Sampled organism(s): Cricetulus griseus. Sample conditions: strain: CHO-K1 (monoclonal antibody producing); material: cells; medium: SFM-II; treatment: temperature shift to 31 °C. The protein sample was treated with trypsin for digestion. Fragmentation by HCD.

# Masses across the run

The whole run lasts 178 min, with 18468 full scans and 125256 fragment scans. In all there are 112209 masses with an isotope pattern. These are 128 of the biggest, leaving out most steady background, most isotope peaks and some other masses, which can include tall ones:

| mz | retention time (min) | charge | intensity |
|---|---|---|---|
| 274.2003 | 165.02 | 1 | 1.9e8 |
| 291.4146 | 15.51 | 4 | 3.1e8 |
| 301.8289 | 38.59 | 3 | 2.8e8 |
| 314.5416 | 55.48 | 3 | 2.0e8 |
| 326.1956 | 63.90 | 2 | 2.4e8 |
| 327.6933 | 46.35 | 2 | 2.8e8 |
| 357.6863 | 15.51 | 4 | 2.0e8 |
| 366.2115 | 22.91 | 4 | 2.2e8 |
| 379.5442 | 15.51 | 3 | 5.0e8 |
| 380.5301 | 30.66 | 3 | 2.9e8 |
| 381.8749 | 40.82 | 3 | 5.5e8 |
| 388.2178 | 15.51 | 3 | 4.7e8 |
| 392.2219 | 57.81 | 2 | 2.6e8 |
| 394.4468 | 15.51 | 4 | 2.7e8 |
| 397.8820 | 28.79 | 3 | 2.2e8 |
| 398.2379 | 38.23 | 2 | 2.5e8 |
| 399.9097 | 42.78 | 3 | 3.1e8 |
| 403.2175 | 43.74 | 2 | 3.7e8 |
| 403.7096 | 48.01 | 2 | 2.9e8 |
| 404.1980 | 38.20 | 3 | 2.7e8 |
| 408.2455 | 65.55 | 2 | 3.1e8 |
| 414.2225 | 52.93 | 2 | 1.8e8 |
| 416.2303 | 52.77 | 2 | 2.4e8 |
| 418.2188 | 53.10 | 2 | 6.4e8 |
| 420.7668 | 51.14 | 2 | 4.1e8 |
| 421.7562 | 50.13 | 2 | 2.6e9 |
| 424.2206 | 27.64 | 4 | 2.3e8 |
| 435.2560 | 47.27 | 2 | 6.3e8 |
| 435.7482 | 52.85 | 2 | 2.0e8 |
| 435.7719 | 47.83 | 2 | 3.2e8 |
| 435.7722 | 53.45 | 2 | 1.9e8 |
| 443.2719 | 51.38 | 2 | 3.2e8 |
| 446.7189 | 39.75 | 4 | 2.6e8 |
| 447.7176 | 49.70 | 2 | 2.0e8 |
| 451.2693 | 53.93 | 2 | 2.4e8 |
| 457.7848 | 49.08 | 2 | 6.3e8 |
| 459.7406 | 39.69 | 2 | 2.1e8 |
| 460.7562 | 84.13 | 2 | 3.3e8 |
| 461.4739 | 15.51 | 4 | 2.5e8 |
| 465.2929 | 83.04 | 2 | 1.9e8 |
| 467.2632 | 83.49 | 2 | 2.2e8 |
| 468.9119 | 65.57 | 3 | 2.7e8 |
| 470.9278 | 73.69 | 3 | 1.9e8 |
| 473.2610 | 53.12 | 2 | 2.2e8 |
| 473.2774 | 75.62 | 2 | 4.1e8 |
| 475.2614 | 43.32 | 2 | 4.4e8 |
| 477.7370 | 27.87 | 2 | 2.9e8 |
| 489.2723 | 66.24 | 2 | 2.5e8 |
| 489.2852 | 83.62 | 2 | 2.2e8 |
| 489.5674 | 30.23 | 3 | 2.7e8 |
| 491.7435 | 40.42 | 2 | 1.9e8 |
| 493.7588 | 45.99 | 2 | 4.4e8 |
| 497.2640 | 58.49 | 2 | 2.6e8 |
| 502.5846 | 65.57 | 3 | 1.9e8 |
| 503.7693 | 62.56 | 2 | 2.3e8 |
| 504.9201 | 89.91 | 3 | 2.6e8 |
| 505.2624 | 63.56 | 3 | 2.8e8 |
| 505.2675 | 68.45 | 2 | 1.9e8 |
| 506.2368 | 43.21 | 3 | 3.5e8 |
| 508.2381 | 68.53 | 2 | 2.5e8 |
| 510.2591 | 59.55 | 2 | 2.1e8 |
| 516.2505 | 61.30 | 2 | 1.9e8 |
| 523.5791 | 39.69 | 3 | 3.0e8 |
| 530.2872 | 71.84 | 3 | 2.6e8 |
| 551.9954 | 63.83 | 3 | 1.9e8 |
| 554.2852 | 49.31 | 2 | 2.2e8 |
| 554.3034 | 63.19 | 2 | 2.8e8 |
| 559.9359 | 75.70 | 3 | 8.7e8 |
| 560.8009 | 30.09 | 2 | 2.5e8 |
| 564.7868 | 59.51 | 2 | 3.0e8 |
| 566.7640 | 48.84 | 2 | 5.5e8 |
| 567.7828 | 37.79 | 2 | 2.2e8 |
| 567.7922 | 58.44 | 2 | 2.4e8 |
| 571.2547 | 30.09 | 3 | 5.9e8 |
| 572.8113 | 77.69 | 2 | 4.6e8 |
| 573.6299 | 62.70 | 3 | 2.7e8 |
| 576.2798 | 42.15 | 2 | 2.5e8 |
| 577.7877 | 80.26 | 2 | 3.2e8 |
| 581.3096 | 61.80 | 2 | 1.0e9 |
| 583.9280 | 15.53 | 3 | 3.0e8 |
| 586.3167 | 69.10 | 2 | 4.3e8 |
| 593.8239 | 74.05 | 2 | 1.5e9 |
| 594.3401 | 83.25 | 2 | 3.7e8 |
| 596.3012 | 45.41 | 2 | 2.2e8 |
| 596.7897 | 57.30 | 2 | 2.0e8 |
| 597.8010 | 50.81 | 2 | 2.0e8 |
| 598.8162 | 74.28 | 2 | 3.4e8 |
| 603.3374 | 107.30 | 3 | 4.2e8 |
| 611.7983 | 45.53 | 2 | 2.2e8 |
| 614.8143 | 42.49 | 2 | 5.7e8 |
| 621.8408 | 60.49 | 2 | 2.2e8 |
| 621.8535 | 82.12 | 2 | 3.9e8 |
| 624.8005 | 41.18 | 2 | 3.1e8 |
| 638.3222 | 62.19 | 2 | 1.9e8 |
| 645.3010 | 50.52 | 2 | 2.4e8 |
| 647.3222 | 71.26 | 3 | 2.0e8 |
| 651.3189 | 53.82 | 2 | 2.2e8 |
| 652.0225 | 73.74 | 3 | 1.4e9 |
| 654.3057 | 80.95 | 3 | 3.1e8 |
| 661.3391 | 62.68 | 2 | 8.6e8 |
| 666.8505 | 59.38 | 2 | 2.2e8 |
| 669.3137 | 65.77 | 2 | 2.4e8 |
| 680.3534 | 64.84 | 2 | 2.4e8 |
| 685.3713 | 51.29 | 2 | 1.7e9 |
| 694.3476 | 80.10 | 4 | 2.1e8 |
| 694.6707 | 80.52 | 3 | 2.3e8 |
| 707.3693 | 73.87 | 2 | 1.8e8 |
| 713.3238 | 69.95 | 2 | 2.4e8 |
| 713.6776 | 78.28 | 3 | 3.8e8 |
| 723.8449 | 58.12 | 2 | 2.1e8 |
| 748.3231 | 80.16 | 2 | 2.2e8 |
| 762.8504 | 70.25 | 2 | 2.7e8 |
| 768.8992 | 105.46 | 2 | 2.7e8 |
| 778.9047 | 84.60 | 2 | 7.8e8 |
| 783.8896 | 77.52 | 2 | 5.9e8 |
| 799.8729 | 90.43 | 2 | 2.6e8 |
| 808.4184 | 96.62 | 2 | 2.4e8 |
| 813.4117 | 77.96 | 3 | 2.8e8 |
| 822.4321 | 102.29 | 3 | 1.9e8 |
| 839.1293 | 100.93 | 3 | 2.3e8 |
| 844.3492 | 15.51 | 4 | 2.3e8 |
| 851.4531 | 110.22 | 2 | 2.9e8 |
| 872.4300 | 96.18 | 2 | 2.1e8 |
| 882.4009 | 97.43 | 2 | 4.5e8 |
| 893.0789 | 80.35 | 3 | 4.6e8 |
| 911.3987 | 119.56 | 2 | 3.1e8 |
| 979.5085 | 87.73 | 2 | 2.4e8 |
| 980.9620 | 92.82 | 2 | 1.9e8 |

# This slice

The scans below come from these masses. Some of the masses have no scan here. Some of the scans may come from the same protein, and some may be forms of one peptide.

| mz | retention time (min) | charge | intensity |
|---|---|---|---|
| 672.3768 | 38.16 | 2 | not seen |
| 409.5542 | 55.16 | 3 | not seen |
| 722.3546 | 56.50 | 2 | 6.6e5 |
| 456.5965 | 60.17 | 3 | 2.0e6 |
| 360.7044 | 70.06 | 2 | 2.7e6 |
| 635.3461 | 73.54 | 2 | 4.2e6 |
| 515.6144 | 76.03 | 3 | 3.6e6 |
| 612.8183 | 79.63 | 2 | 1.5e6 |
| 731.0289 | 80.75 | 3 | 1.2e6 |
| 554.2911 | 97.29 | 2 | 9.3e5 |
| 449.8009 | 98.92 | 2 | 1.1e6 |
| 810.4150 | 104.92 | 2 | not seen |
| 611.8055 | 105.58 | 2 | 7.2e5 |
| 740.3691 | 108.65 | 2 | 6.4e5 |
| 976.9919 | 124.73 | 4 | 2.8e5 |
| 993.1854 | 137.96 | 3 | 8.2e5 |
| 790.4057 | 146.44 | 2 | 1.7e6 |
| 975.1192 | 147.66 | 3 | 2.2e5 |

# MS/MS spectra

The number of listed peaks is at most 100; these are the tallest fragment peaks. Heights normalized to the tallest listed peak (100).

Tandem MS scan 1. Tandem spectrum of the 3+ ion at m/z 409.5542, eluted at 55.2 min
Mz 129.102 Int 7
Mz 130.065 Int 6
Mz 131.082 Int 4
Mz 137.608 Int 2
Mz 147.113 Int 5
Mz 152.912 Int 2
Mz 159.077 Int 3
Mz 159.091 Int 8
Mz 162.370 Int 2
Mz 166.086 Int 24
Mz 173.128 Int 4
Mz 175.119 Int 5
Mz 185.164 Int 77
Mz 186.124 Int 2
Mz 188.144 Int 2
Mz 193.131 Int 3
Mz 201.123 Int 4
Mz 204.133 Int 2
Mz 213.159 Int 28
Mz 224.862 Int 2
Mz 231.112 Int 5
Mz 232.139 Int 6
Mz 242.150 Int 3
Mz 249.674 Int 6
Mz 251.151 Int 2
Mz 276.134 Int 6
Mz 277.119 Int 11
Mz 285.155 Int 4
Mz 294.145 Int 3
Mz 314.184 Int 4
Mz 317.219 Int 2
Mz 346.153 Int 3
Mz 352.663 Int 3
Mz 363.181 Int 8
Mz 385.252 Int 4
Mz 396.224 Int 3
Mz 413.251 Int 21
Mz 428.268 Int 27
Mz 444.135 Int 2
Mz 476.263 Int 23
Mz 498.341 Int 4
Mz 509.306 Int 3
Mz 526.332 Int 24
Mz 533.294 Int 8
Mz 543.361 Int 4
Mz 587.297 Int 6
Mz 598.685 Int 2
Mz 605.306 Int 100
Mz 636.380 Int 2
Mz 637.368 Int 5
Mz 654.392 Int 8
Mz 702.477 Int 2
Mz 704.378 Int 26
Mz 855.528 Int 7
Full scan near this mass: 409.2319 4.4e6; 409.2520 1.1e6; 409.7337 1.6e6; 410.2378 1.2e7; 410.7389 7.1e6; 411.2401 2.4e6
Fragment assignments: none
Possible identities: unassigned

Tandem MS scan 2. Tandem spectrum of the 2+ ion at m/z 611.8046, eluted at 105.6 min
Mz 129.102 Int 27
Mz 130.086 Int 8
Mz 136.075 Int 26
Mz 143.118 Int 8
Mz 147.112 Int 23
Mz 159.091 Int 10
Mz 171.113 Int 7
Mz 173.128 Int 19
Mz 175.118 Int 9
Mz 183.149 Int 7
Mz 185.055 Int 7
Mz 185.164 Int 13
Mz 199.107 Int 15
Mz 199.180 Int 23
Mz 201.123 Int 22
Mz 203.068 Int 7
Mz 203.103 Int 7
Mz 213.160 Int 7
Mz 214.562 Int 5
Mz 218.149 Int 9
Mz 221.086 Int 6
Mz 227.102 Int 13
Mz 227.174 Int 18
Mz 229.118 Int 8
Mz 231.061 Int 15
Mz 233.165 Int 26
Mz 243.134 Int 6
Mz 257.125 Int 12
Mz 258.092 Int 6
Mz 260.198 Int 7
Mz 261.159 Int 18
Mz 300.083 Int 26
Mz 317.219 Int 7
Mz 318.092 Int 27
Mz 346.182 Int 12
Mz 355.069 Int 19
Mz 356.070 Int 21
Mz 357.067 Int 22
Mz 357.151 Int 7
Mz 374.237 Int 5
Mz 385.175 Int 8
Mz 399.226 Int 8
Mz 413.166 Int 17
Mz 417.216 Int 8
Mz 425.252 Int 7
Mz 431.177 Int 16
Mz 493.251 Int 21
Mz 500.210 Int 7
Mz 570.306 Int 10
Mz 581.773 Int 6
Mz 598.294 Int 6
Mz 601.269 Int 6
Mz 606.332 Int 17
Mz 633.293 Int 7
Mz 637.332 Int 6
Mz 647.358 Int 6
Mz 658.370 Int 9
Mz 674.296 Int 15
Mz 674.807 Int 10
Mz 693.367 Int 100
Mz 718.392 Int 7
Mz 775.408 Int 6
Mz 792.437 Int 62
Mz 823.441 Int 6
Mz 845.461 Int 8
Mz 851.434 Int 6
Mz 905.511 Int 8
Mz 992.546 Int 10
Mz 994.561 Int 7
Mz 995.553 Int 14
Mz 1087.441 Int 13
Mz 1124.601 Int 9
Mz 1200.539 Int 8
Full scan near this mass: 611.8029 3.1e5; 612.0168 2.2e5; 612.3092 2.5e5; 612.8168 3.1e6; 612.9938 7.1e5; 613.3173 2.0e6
Fragment assignments: y1 at 175.118, a2 at 203.068, b2 at 231.061, b3-H2O at 300.083, b3 at 318.092, y3 at 346.182, b4-H2O at 413.166, b4 at 431.177, y4 at 493.251, y5 at 606.332, y6 at 693.367, y7-NH3 at 775.408, y7 at 792.437, y8 at 905.511, y9 at 992.546
Possible identities:
1. DDSLVSLFGNR (confidence 0.99)

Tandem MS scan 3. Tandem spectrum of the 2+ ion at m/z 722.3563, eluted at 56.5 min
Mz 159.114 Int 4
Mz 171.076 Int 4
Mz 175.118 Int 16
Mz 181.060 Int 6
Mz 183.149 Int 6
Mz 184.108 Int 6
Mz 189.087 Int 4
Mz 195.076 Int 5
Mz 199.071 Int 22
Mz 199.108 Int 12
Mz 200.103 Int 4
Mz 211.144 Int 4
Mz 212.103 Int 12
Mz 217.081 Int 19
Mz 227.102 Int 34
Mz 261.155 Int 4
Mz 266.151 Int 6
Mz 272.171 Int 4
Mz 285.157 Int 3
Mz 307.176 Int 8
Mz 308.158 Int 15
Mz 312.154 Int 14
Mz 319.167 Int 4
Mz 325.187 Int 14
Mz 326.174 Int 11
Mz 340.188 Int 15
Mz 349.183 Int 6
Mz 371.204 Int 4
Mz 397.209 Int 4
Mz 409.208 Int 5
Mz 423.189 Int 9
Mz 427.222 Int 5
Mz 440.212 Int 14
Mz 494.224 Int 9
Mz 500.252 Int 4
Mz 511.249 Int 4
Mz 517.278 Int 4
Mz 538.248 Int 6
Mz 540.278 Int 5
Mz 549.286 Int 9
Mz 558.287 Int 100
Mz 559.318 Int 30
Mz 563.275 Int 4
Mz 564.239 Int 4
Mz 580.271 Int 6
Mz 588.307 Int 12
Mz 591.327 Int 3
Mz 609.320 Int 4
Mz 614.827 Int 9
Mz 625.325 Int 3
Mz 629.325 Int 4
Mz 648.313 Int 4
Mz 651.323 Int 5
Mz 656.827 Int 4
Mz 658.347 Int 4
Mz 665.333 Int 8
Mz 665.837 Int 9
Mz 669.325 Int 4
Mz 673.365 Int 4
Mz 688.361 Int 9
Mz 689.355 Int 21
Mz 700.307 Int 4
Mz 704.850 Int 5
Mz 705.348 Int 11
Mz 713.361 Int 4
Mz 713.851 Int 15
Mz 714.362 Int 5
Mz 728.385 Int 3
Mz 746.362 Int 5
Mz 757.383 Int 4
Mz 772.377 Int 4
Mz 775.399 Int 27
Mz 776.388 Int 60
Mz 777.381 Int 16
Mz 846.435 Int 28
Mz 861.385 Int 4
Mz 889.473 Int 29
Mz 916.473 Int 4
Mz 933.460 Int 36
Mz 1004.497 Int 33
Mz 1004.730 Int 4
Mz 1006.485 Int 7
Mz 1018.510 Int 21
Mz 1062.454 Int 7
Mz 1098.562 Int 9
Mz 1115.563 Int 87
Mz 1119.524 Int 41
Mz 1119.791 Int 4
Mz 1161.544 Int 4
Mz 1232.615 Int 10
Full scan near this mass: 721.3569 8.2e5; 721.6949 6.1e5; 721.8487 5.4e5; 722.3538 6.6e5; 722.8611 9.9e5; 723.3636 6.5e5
Fragment assignments: y1 at 175.118, a2 at 184.108, b2-NH3 at 195.076, b2 at 212.103, b3-H2O at 307.176, b3-NH3 at 308.158, b3 at 325.187, int. EPI at 340.188, y3 at 349.183, int. PLDA at 397.209, b4-NH3 at 423.189, b4 at 440.212, b5-NH3 at 494.224, b5 at 511.249, y5 at 559.318, b6-H2O at 580.271, y13-NH3 2+ at 656.827, y13 2+ at 665.333, y13 2+ isotope at 665.837, b7 at 669.325, y6 at 688.361, p-NH3 2+ at 713.851, y7-H2O at 757.383, y7 at 775.399, y8 at 846.435, y9 at 933.460, y10 at 1004.497, y11 at 1119.524, y12 at 1232.615
Possible identities:
1. NPLDASASEPISSR (confidence 0.99)

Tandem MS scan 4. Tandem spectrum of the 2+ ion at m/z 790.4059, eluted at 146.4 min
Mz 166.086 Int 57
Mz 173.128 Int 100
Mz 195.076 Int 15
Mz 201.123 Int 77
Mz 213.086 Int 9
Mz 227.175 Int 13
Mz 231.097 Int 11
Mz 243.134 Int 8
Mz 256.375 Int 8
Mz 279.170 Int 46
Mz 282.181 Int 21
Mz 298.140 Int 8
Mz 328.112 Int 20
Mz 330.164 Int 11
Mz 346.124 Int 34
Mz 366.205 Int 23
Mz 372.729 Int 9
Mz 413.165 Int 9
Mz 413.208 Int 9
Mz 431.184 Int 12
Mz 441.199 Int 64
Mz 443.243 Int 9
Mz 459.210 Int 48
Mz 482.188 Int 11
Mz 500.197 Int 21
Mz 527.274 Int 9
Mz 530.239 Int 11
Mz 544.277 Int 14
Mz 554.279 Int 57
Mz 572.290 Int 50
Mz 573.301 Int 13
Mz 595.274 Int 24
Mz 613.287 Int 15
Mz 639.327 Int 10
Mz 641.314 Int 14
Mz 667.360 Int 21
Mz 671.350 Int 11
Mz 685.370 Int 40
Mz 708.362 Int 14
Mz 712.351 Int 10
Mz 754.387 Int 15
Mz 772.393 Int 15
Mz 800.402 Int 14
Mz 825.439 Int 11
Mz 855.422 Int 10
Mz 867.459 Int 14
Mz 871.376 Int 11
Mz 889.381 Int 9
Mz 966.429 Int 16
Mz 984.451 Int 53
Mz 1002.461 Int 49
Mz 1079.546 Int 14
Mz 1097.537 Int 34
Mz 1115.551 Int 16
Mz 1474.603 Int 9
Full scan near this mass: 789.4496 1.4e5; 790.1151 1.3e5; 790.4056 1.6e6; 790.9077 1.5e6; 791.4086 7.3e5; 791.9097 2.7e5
Fragment assignments: y1 at 166.086, int. SL-CO at 173.128, int. SL at 201.123, b2-H2O at 213.086, int. LL at 227.175, b2 at 231.097, y2 at 279.170, b3-H2O at 328.112, int. TDL at 330.164, b3 at 346.124, y3 at 366.205, b4-H2O at 441.199, b4 at 459.210, b5-H2O at 554.279, b5 at 572.290, b6-H2O at 667.360, b6 at 685.370, b7 at 800.402, b9-H2O at 984.451, b9 at 1002.461, b10-H2O at 1097.537, b10 at 1115.551
Possible identities:
1. ETDLLLDDSLVSLF (confidence 0.99)

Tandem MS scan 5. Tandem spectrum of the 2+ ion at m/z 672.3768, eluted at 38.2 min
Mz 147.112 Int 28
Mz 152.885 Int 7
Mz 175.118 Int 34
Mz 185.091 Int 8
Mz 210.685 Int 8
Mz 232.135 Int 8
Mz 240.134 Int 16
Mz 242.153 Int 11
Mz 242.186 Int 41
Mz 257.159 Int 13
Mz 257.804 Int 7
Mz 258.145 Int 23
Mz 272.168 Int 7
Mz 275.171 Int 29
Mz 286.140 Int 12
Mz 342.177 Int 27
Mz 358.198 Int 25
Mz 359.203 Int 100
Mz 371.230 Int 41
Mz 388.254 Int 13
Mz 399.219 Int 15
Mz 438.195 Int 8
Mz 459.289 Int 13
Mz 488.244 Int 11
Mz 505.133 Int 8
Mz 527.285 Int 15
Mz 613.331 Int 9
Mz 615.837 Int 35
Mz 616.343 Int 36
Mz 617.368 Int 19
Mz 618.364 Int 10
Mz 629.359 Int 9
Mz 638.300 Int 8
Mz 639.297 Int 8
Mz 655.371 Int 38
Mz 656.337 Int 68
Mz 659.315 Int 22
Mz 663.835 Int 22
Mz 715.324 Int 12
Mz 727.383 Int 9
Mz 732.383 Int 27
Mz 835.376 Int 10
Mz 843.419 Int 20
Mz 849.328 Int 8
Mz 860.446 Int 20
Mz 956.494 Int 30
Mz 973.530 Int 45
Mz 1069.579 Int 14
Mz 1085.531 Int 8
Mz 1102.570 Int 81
Fragment assignments: y1 at 147.112, b2 at 242.186, y2-H2O at 257.159, y2-NH3 at 258.145, y2 at 275.171, b3 at 371.230, y3 at 388.254, y4 at 459.289, y11 2+ at 615.837, y11 2+ isotope at 616.343, y6 at 617.368, y7 at 732.383, y8-NH3 at 843.419, y8 at 860.446, b9 at 956.494, y9 at 973.530, b10 at 1069.579, y10-NH3 at 1085.531, y10 at 1102.570
Possible identities:
1. LKELQDSAAIQK (confidence 0.99)

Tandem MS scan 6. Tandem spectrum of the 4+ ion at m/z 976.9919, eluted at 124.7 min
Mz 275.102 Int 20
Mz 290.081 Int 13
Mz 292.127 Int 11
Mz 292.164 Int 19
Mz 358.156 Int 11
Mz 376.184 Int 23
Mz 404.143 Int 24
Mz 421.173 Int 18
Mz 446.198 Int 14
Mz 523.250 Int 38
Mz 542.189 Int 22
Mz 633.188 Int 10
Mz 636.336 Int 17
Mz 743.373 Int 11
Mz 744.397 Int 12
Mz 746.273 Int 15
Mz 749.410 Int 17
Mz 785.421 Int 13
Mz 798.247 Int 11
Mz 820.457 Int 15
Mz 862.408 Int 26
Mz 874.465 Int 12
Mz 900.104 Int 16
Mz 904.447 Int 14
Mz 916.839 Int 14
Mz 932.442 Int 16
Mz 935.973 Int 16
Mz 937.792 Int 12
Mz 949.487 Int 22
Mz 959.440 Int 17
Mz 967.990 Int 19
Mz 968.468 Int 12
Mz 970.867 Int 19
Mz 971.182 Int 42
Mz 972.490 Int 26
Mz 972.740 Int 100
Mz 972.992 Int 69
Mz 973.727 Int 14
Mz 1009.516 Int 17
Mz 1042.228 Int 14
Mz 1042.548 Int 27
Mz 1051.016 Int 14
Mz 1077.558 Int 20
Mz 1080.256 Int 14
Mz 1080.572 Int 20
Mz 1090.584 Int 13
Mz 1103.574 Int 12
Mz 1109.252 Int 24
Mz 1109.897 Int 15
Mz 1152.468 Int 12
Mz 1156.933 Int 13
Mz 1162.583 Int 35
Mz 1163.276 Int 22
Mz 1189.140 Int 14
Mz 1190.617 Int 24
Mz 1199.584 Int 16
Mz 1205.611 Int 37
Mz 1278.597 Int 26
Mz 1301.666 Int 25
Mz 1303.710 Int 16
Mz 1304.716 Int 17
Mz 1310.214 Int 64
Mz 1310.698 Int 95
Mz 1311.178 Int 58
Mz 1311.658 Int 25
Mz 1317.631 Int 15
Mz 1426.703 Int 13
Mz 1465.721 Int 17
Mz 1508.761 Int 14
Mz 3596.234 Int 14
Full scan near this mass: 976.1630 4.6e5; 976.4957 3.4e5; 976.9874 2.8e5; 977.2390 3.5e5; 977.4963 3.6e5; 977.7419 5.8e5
Fragment assignments: b2-NH3 at 275.102, b2 at 292.127, y3 at 376.184, b3-NH3 at 404.143, b3 at 421.173, y4 at 523.250, y5 at 636.336, y6 at 749.410, y7 at 820.457, y8 at 949.487, y24 3+ at 970.867, p-H2O 4+ at 972.490, p-NH3 4+ at 972.740, p-NH3 4+ isotope at 972.992, y26 3+ at 1042.228, y9 at 1077.558, y18 2+ at 1090.584, y22-NH3 2+ at 1301.666, y11 at 1303.710, y11 isotope at 1304.716, y22 2+ at 1310.214
Possible identities:
1. QYEC[Carbamidomethyl]SIVDYKPNLDLLEQQHQLIQEALIFDNK (confidence 0.90)

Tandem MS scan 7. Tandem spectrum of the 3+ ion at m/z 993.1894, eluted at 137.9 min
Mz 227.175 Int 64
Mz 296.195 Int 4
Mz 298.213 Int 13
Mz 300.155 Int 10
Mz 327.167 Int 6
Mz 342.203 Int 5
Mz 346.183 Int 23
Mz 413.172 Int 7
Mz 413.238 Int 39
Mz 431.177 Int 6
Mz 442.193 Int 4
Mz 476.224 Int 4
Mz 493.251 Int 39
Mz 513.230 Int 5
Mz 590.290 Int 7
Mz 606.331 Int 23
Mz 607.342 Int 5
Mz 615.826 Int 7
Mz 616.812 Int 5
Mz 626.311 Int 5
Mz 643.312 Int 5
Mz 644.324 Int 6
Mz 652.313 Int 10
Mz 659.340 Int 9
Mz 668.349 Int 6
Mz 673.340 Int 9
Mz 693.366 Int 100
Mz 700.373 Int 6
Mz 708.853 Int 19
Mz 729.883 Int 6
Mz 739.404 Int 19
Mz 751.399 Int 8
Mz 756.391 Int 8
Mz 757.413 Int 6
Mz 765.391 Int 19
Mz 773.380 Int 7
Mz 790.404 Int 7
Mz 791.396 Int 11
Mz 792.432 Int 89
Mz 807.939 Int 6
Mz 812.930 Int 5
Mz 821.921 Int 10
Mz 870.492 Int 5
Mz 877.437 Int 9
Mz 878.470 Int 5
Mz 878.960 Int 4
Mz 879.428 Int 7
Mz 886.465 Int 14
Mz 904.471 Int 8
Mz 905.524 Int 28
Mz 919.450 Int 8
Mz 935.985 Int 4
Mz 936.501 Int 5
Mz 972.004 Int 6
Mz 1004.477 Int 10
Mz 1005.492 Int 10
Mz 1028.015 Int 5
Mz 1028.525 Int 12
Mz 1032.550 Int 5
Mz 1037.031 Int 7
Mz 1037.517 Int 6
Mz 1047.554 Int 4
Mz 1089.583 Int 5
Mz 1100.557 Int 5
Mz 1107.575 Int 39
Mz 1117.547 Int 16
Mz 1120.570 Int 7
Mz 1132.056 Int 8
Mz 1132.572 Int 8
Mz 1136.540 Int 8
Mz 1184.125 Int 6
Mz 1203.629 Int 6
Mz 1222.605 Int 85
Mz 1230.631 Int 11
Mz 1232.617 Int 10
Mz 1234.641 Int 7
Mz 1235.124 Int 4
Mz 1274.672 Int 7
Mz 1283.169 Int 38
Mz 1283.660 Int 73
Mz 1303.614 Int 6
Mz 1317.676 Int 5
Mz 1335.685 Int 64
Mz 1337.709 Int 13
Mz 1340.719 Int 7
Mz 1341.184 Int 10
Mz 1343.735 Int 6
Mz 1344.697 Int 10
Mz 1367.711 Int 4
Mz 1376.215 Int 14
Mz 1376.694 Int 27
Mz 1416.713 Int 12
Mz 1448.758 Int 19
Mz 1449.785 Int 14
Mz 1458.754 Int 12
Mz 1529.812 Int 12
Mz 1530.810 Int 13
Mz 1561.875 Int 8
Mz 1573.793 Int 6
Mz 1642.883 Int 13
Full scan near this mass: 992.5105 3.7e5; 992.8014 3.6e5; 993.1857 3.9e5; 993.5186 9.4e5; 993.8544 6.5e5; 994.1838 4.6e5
Against scan 2, this peptide measures about 1754.95 Da heavier. Recurring here: scan 2's y3, y4, y5, y6, y7 and y8.
Fragment assignments: b2 at 227.175, b3 at 298.213, int. LAD at 300.155, int. PTGA at 327.167, int. DLL at 342.203, y3 at 346.183, b4 at 413.238, int. LDDS at 431.177, y4-NH3 at 476.224, y4 at 493.251, y5 at 606.331, y12-H2O 2+ at 659.340, b7 at 668.349, y6 at 693.366, b14 2+ at 708.853, b8 at 739.404, b15-H2O 2+ at 756.391, b15 2+ at 765.391, y7 at 792.432, b16-H2O 2+ at 812.930, b17 2+ at 878.470, b9 at 886.465, y8 at 905.524, b18 2+ at 935.985, b20-H2O 2+ at 1028.015, b20-NH3 2+ at 1028.525, b20 2+ at 1037.031, y10-H2O at 1089.583, y10 at 1107.575, y22 2+ at 1184.125, y11 at 1222.605, y23 2+ at 1234.641, y24-NH3 2+ at 1274.672, y24 2+ at 1283.169, b13-H2O at 1283.660, y12-H2O at 1317.676, y12 at 1335.685, y26 2+ at 1376.215, b14 at 1416.713, y13 at 1448.758, b15 at 1529.812, b15 isotope at 1530.810, y14 at 1561.875, b16 at 1642.883
Possible identities:
1. LLADPTGAFGKETDLLLDDSLVSLFGNR (confidence 0.99)

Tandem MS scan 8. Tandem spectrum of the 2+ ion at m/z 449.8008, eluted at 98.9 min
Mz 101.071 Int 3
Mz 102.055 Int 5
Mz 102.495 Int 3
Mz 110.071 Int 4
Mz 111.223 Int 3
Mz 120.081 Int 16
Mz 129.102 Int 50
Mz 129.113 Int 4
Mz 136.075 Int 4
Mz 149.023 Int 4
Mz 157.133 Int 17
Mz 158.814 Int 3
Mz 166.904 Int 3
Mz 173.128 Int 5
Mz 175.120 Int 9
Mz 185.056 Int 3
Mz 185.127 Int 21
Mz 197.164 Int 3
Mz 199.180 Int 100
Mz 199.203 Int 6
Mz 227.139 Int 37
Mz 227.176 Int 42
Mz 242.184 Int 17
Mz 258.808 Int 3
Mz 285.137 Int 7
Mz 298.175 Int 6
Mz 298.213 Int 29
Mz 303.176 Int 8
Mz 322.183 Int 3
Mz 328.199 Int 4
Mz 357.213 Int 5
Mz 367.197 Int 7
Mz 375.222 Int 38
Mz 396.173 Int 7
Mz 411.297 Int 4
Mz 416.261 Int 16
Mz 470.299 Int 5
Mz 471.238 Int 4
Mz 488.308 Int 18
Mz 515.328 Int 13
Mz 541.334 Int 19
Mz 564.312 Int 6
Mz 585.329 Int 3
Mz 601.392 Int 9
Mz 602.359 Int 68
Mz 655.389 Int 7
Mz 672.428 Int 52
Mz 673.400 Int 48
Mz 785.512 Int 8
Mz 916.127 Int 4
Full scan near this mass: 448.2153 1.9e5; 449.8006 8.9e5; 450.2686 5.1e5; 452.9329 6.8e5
Fragment assignments: int. LA-CO at 157.133, int. LA at 185.127, a2 at 199.180, b2 at 227.176, int. IK at 242.184, b3 at 298.213, y3-H2O at 357.213, y3 at 375.222, b4 at 411.297, y4-H2O at 470.299, y4 at 488.308, y5 at 601.392, y6 at 672.428, y7 at 785.512
Possible identities:
1. LLALIKDL (confidence 0.99)

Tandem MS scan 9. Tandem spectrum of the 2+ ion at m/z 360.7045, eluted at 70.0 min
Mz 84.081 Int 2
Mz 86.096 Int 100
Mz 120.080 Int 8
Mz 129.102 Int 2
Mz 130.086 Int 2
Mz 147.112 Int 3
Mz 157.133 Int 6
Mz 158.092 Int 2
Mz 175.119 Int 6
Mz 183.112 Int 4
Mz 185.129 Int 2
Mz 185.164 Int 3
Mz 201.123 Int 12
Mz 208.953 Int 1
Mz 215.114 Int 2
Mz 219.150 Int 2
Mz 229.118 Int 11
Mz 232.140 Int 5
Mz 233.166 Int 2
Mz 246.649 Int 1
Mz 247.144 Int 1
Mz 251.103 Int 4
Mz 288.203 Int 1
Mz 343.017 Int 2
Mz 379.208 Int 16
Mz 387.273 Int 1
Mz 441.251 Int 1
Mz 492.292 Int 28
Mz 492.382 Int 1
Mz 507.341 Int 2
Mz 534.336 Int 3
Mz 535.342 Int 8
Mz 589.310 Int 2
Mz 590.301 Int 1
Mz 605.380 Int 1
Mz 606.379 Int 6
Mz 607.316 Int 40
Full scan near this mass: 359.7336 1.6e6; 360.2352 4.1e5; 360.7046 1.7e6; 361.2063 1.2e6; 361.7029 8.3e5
Fragment assignments: none
Possible identities: no reliable match

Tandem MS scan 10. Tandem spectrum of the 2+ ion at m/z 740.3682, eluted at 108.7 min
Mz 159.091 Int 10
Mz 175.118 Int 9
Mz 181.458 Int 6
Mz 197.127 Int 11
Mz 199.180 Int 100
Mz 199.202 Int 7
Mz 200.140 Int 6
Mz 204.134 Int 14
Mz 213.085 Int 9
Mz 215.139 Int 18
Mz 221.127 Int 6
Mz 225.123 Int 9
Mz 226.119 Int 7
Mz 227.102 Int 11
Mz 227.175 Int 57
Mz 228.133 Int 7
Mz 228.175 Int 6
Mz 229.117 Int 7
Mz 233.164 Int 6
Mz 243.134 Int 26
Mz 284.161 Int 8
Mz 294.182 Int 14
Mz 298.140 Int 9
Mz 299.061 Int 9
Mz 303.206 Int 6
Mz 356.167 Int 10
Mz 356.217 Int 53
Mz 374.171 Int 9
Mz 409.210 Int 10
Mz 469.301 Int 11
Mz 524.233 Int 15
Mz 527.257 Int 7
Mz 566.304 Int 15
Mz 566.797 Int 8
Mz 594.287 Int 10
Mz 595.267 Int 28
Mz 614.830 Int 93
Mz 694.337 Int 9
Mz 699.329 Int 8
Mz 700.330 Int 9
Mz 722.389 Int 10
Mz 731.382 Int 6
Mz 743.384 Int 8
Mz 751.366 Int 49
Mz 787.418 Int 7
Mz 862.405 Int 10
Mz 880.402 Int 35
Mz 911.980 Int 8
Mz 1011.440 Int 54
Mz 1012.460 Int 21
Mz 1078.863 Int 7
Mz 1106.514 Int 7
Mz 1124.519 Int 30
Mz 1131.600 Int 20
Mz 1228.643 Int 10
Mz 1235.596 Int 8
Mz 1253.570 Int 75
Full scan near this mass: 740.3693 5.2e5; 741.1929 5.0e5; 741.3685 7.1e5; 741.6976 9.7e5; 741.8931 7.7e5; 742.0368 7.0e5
Fragment assignments: a2 at 199.180, int. IE-CO at 215.139, int. IE-H2O at 225.123, b2 at 227.175, int. GVA at 228.133, int. IE at 243.134, y2 at 294.182, b3 at 356.217, int. ELM at 374.171, y3 at 409.210, b4 at 469.301, y4 at 524.233, y5 at 595.267, y6 at 694.337, y7 at 751.366, y8-H2O at 862.405, y8 at 880.402, y9 at 1011.440, y10-H2O at 1106.514, y10 at 1124.519, y11 at 1253.570
Possible identities:
1. IIELMEGVADDFK (confidence 0.99)

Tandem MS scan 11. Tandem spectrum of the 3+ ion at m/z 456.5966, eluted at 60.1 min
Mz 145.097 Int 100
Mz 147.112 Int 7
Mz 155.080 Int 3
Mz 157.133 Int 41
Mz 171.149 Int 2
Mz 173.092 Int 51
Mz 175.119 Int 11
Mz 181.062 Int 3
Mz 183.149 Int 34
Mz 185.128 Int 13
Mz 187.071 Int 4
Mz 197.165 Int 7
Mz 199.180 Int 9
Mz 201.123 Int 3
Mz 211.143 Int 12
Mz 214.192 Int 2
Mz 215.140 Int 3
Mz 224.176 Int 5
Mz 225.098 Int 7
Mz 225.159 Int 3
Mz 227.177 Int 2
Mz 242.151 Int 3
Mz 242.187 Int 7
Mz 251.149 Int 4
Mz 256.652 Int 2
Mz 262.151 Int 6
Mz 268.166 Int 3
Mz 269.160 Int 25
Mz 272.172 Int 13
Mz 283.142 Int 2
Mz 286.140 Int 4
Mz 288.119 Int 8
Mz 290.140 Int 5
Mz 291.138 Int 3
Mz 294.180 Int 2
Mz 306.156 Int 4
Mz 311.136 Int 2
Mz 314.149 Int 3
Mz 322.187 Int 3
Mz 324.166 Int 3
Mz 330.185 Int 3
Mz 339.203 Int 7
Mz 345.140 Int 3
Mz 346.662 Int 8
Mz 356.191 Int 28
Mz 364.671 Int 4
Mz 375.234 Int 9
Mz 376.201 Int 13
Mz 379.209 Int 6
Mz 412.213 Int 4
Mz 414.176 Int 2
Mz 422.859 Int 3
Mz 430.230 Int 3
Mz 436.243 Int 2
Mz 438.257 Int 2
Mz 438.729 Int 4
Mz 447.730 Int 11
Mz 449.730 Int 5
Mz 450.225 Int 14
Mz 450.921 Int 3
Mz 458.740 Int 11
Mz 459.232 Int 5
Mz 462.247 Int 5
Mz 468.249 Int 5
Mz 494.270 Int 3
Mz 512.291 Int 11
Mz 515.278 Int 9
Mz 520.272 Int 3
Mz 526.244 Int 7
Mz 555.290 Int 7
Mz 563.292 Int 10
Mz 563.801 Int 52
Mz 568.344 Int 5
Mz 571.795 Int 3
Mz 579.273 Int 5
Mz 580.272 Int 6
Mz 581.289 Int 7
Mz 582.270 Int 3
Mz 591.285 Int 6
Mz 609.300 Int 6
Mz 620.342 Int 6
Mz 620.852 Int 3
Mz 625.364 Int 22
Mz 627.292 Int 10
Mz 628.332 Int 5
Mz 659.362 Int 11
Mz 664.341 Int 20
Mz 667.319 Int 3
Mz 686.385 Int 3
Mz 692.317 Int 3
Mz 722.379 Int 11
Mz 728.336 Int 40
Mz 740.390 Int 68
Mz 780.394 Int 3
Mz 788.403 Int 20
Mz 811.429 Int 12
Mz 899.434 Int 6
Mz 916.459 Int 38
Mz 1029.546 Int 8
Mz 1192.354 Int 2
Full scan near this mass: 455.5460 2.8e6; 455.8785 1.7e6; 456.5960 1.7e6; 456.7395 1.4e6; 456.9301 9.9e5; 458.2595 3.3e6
Fragment assignments: y1 at 175.119, a2 at 214.192, b2-H2O at 224.176, b2-NH3 at 225.159, b2 at 242.187, y4 2+ at 256.652, y2 at 262.151, y5 2+ at 330.185, int. PIQ at 339.203, y3 at 375.234, y9 3+ at 376.201, int. EFH at 414.176, y7-H2O 2+ at 449.730, y7-NH3 2+ at 450.225, p-NH3 3+ at 450.921, y7 2+ at 458.740, y4 at 512.291, y8 2+ at 515.278, y9-NH3 2+ at 555.290, y9 2+ at 563.801, y10 2+ at 620.342, y5 at 659.362, y6 at 788.403, y7-NH3 at 899.434, y7 at 916.459, y8 at 1029.546
Possible identities:
1. KLPIQEFHLSR (confidence 0.99)

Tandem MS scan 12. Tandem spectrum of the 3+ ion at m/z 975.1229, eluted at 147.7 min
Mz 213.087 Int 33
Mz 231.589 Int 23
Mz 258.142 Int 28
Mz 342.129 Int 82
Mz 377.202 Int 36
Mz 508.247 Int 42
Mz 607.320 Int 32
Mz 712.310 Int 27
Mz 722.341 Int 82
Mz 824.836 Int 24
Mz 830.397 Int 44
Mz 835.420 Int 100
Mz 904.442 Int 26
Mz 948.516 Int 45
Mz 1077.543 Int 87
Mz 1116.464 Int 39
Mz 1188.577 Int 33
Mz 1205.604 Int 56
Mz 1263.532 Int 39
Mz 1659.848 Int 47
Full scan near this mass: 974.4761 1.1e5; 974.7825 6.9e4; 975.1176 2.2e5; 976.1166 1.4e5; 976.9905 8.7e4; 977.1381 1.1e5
Fragment assignments: int. PD at 213.087, y2-H2O at 258.142, int. PDE at 342.129, y3 at 377.202, y4 at 508.247, y5 at 607.320, int. PDELQE at 712.310, y6 at 722.341, y14 2+ at 830.397, y7 at 835.420, y8 at 948.516, y9 at 1077.543, b9 at 1116.464, y10-NH3 at 1188.577, y10 at 1205.604, b10 at 1263.532
Possible identities:
1. VLYMDAMEYFPDELQEILDVMTEK picked at isotope +1 (confidence 0.90)

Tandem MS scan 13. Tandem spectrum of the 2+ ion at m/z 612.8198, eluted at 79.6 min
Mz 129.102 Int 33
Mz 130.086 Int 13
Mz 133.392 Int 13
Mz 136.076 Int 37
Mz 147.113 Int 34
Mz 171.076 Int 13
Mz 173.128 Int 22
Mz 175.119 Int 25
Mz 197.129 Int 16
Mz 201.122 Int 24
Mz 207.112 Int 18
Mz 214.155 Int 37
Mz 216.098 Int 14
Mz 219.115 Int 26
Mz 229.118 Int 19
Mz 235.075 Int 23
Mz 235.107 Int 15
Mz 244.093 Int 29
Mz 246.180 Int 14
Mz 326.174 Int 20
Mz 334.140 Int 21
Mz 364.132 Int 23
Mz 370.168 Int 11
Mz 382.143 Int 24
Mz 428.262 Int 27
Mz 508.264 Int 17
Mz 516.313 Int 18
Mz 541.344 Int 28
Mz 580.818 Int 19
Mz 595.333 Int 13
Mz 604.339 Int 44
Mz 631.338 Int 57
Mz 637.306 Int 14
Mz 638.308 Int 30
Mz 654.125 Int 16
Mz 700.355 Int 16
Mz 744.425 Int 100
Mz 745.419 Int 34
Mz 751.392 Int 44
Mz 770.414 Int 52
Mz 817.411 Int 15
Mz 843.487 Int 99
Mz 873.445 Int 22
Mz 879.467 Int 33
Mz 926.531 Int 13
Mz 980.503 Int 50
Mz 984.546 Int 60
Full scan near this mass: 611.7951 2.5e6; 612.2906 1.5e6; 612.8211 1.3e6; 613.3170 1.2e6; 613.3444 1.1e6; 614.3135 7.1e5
Fragment assignments: y1-H2O at 129.102, y1-NH3 at 130.086, y1 at 147.113, a2 at 207.112, b2 at 235.107, y2 at 246.180, int. SM[Oxidation]V at 334.140, b3-H2O at 364.132, b3 at 382.143, y5 at 516.313, p-CH4SO 2+ at 580.818, y6 at 631.338, y7 at 744.425, y8 at 843.487, y9-CH4SO at 926.531
Possible identities:
1. FSM[Oxidation]VIDNGVVK (confidence 0.90)

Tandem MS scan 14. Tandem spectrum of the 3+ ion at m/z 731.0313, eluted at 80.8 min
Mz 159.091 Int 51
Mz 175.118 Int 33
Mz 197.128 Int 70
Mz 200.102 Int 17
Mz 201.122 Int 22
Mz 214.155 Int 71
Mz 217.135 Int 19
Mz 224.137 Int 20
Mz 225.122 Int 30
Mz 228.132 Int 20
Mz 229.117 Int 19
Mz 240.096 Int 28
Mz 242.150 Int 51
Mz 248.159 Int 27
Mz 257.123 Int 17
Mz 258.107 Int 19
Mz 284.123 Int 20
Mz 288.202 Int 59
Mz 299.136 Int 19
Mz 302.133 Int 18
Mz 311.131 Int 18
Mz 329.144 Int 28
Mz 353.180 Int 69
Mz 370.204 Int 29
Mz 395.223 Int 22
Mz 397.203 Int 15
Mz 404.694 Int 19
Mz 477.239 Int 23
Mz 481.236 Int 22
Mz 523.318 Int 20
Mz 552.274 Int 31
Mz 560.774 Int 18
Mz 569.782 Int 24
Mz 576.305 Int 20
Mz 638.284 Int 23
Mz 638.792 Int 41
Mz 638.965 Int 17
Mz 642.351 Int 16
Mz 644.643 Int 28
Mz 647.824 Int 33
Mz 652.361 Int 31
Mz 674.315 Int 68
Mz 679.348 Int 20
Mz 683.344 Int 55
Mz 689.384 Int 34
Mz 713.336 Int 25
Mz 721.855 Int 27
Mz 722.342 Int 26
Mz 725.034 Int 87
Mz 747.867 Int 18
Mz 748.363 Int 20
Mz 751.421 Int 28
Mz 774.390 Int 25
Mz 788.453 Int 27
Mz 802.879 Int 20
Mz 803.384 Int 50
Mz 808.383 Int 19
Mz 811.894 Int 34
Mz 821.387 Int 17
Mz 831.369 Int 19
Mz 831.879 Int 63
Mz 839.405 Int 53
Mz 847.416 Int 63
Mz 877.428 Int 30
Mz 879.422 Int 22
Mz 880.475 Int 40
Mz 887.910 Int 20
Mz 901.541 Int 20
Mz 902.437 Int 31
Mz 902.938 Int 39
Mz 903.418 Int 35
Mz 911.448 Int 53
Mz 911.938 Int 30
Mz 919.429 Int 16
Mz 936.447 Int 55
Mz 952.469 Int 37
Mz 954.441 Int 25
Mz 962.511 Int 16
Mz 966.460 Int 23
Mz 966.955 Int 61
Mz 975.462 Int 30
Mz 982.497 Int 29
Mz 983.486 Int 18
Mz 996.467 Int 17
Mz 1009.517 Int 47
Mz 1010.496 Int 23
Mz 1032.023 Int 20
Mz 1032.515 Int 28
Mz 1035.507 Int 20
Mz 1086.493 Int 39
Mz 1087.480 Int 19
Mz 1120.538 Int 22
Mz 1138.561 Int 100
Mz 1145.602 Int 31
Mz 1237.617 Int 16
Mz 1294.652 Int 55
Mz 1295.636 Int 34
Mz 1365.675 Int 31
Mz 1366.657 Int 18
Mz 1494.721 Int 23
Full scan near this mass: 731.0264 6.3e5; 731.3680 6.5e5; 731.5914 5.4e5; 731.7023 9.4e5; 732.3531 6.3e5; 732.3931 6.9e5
Fragment assignments: int. QA at 200.102, int. VE-CO at 201.122, a2 at 214.155, b2-H2O at 224.137, b2-NH3 at 225.122, int. AGV at 228.132, int. VE at 229.117, int. QE-H2O at 240.096, b2 at 242.150, y2 at 248.159, int. QQ at 257.123, int. QE at 258.107, int. AQE-H2O at 311.131, int. AQE at 329.144, b3-NH3 at 353.180, b3 at 370.204, y3 at 395.223, b4-NH3 at 481.236, y4 at 523.318, b5-NH3 at 552.274, y9-H2O 2+ at 560.774, y9 2+ at 569.782, y11 2+ at 647.824, y5 at 652.361, b6-H2O at 679.348, y12 2+ at 683.344, p-H2O 3+ at 725.034, y13 2+ at 747.867, y13 2+ isotope at 748.363, y6 at 751.421, y14-H2O 2+ at 802.879, y14-NH3 2+ at 803.384, b7-H2O at 808.383, y14 2+ at 811.894, y15 2+ at 847.416, b8-H2O at 879.422, y7 at 880.475, y16-H2O 2+ at 902.437, y16-NH3 2+ at 902.938, y16 2+ at 911.448, b9-H2O at 936.447, b9 at 954.441, y17-H2O 2+ at 966.460, y17-NH3 2+ at 966.955, y17 2+ at 975.462, y8 at 1009.517, y18 2+ at 1032.023, b10-H2O at 1035.507, y9-H2O at 1120.538, y9 at 1138.561, y10 at 1237.617, y11 at 1294.652, y12 at 1365.675, y13 at 1494.721
Possible identities:
1. QLQQAQEAGVEEEVEKFTK (confidence 0.99)

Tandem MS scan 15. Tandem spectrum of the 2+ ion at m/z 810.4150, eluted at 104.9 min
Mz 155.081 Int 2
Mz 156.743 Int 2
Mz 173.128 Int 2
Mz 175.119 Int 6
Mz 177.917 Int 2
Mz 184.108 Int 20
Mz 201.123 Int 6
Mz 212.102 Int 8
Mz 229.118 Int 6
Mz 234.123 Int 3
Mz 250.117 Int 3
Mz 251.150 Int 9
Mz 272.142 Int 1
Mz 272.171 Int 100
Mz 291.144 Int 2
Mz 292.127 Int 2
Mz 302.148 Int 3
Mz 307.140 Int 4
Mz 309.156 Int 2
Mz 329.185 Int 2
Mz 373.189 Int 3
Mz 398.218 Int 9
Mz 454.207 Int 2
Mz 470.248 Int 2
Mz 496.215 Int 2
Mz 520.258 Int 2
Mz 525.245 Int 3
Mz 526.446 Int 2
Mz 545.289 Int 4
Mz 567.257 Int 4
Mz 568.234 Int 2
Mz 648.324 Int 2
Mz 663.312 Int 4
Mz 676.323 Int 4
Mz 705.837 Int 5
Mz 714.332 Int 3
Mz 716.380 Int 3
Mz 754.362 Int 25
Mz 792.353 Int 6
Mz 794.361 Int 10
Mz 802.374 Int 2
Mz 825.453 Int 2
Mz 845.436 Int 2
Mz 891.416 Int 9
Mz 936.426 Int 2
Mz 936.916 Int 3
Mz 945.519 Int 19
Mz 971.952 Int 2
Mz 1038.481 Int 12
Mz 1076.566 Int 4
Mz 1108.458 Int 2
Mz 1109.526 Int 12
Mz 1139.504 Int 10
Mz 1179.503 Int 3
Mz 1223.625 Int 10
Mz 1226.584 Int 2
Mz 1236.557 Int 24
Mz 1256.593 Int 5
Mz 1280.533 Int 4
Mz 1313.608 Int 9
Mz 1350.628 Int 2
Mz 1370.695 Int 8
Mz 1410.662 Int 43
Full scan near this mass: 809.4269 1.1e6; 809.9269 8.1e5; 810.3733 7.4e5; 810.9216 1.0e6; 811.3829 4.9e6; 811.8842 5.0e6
Fragment assignments: none
Possible identities: no peptide assigned
A peptide near this m/z would explain some peaks: NPPGFAFVEFEDPR (2+), giving y1 at 175.119, b2 at 212.102, y2 at 272.171, b3 at 309.156, y5 at 663.312, y6 at 792.353, y7 at 891.416, y9 at 1109.526, y10 at 1256.593, y11 at 1313.608, y12 at 1410.662

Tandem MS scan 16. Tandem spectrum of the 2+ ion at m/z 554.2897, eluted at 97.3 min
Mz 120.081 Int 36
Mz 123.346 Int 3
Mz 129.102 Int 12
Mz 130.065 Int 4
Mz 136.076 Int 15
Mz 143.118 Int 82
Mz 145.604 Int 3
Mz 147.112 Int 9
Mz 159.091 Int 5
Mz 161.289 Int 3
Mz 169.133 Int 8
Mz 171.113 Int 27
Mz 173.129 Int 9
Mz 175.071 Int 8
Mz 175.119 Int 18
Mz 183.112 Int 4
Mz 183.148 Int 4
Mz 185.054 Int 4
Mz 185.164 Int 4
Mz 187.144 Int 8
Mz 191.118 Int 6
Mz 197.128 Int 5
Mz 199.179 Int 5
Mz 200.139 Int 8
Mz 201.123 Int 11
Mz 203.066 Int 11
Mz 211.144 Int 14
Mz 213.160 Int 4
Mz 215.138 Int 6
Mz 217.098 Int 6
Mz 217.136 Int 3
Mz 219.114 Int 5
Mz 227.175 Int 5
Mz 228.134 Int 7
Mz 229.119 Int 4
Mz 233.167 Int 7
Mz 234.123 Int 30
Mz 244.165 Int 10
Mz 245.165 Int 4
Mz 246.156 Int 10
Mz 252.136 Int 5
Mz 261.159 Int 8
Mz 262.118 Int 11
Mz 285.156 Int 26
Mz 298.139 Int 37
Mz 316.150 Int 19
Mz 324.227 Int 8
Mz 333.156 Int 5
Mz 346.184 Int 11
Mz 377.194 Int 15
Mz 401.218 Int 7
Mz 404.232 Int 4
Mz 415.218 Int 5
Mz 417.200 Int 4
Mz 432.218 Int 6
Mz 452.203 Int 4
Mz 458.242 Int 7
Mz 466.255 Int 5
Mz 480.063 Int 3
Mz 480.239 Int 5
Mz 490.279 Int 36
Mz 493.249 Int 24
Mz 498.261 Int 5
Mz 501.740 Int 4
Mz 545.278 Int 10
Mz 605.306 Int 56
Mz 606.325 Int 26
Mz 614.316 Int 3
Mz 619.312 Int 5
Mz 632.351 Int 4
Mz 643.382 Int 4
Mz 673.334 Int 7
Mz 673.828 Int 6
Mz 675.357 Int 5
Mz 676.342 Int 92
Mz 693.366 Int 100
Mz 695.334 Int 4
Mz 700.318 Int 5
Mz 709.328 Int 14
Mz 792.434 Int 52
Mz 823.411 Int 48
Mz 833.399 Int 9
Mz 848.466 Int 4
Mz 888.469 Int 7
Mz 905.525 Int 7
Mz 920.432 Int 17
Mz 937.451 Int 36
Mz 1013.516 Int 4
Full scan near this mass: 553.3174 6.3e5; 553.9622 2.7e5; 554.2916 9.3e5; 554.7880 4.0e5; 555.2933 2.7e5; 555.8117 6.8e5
Relative to scan 2, this peptide measures about 115.03 Da lighter. The peaks in common include that scan's y1, y3, y4, y6, y7 and y8. Shifted by that mass: scan 2's b3 to 203.066 (b2 here), b4 to 316.150 (b3 here).
Fragment assignments: F immonium at 120.081, a2 at 175.071, y1 at 175.119, b2-H2O at 185.054, b2 at 203.066, b3-H2O at 298.139, b3 at 316.150, y3 at 346.184, b4 at 415.218, y4 at 493.249, y6-H2O at 675.357, y6-NH3 at 676.342, y6 at 693.366, y7 at 792.434, y8 at 905.525
Possible identities:
1. DSLVSLFGNR (confidence 0.99)

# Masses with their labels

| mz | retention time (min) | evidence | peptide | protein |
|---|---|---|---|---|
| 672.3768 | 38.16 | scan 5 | LKELQDSAAIQK | Abhd6 |
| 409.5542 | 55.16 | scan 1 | unknown | - |
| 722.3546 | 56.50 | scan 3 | NPLDASASEPISSR | Cit |
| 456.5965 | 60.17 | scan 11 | KLPIQEFHLSR | Flap endonuclease 1 (G3IFK1) |
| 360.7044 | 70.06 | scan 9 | unknown | - |
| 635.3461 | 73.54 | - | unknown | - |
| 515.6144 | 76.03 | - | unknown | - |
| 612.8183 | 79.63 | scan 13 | FSM[Oxidation]VIDNGVVK | Prdx5 |
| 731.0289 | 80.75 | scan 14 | QLQQAQEAGVEEEVEKFTK | Flap endonuclease 1 (G3IFK1) |
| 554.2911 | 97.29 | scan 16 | DSLVSLFGNR | Prdx5 |
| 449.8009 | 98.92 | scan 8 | LLALIKDL | Msh6 |
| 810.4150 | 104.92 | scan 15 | unknown | - |
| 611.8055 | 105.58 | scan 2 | DDSLVSLFGNR | Prdx5 |
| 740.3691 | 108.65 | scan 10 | IIELMEGVADDFK | Msh6 |
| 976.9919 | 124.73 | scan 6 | QYEC[Carbamidomethyl]SIVDYKPNLDLLEQQHQLIQEALIFDNK | Actn4 |
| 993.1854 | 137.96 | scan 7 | LLADPTGAFGKETDLLLDDSLVSLFGNR | Prdx5 |
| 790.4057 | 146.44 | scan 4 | ETDLLLDDSLVSLF | Prdx5 |
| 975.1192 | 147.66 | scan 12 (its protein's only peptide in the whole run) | VLYMDAMEYFPDELQEILDVMTEK picked at isotope +1 | Nuclear exosome regulator NRDE2 (A0A8C2MAL4) (rests on one peptide) |

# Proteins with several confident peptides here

- Scans 2, 4, 7, 13 and 16: 5 peptides of Peroxiredoxin-5 (Prdx5, G3I887). These scans cover residues 148-175 and 180-190 of its 213 residues.
- Scans 8 and 10: 2 peptides of DNA mismatch repair protein (Msh6, A0A9J7JJD7). These scans cover residues 868-880 and 1351-1358 of its 1358 residues.
- Scans 11 and 14: 2 peptides of Flap endonuclease 1 (I79_022524, G3IFK1). These scans cover residues 110-128 and 233-243 of its 412 residues.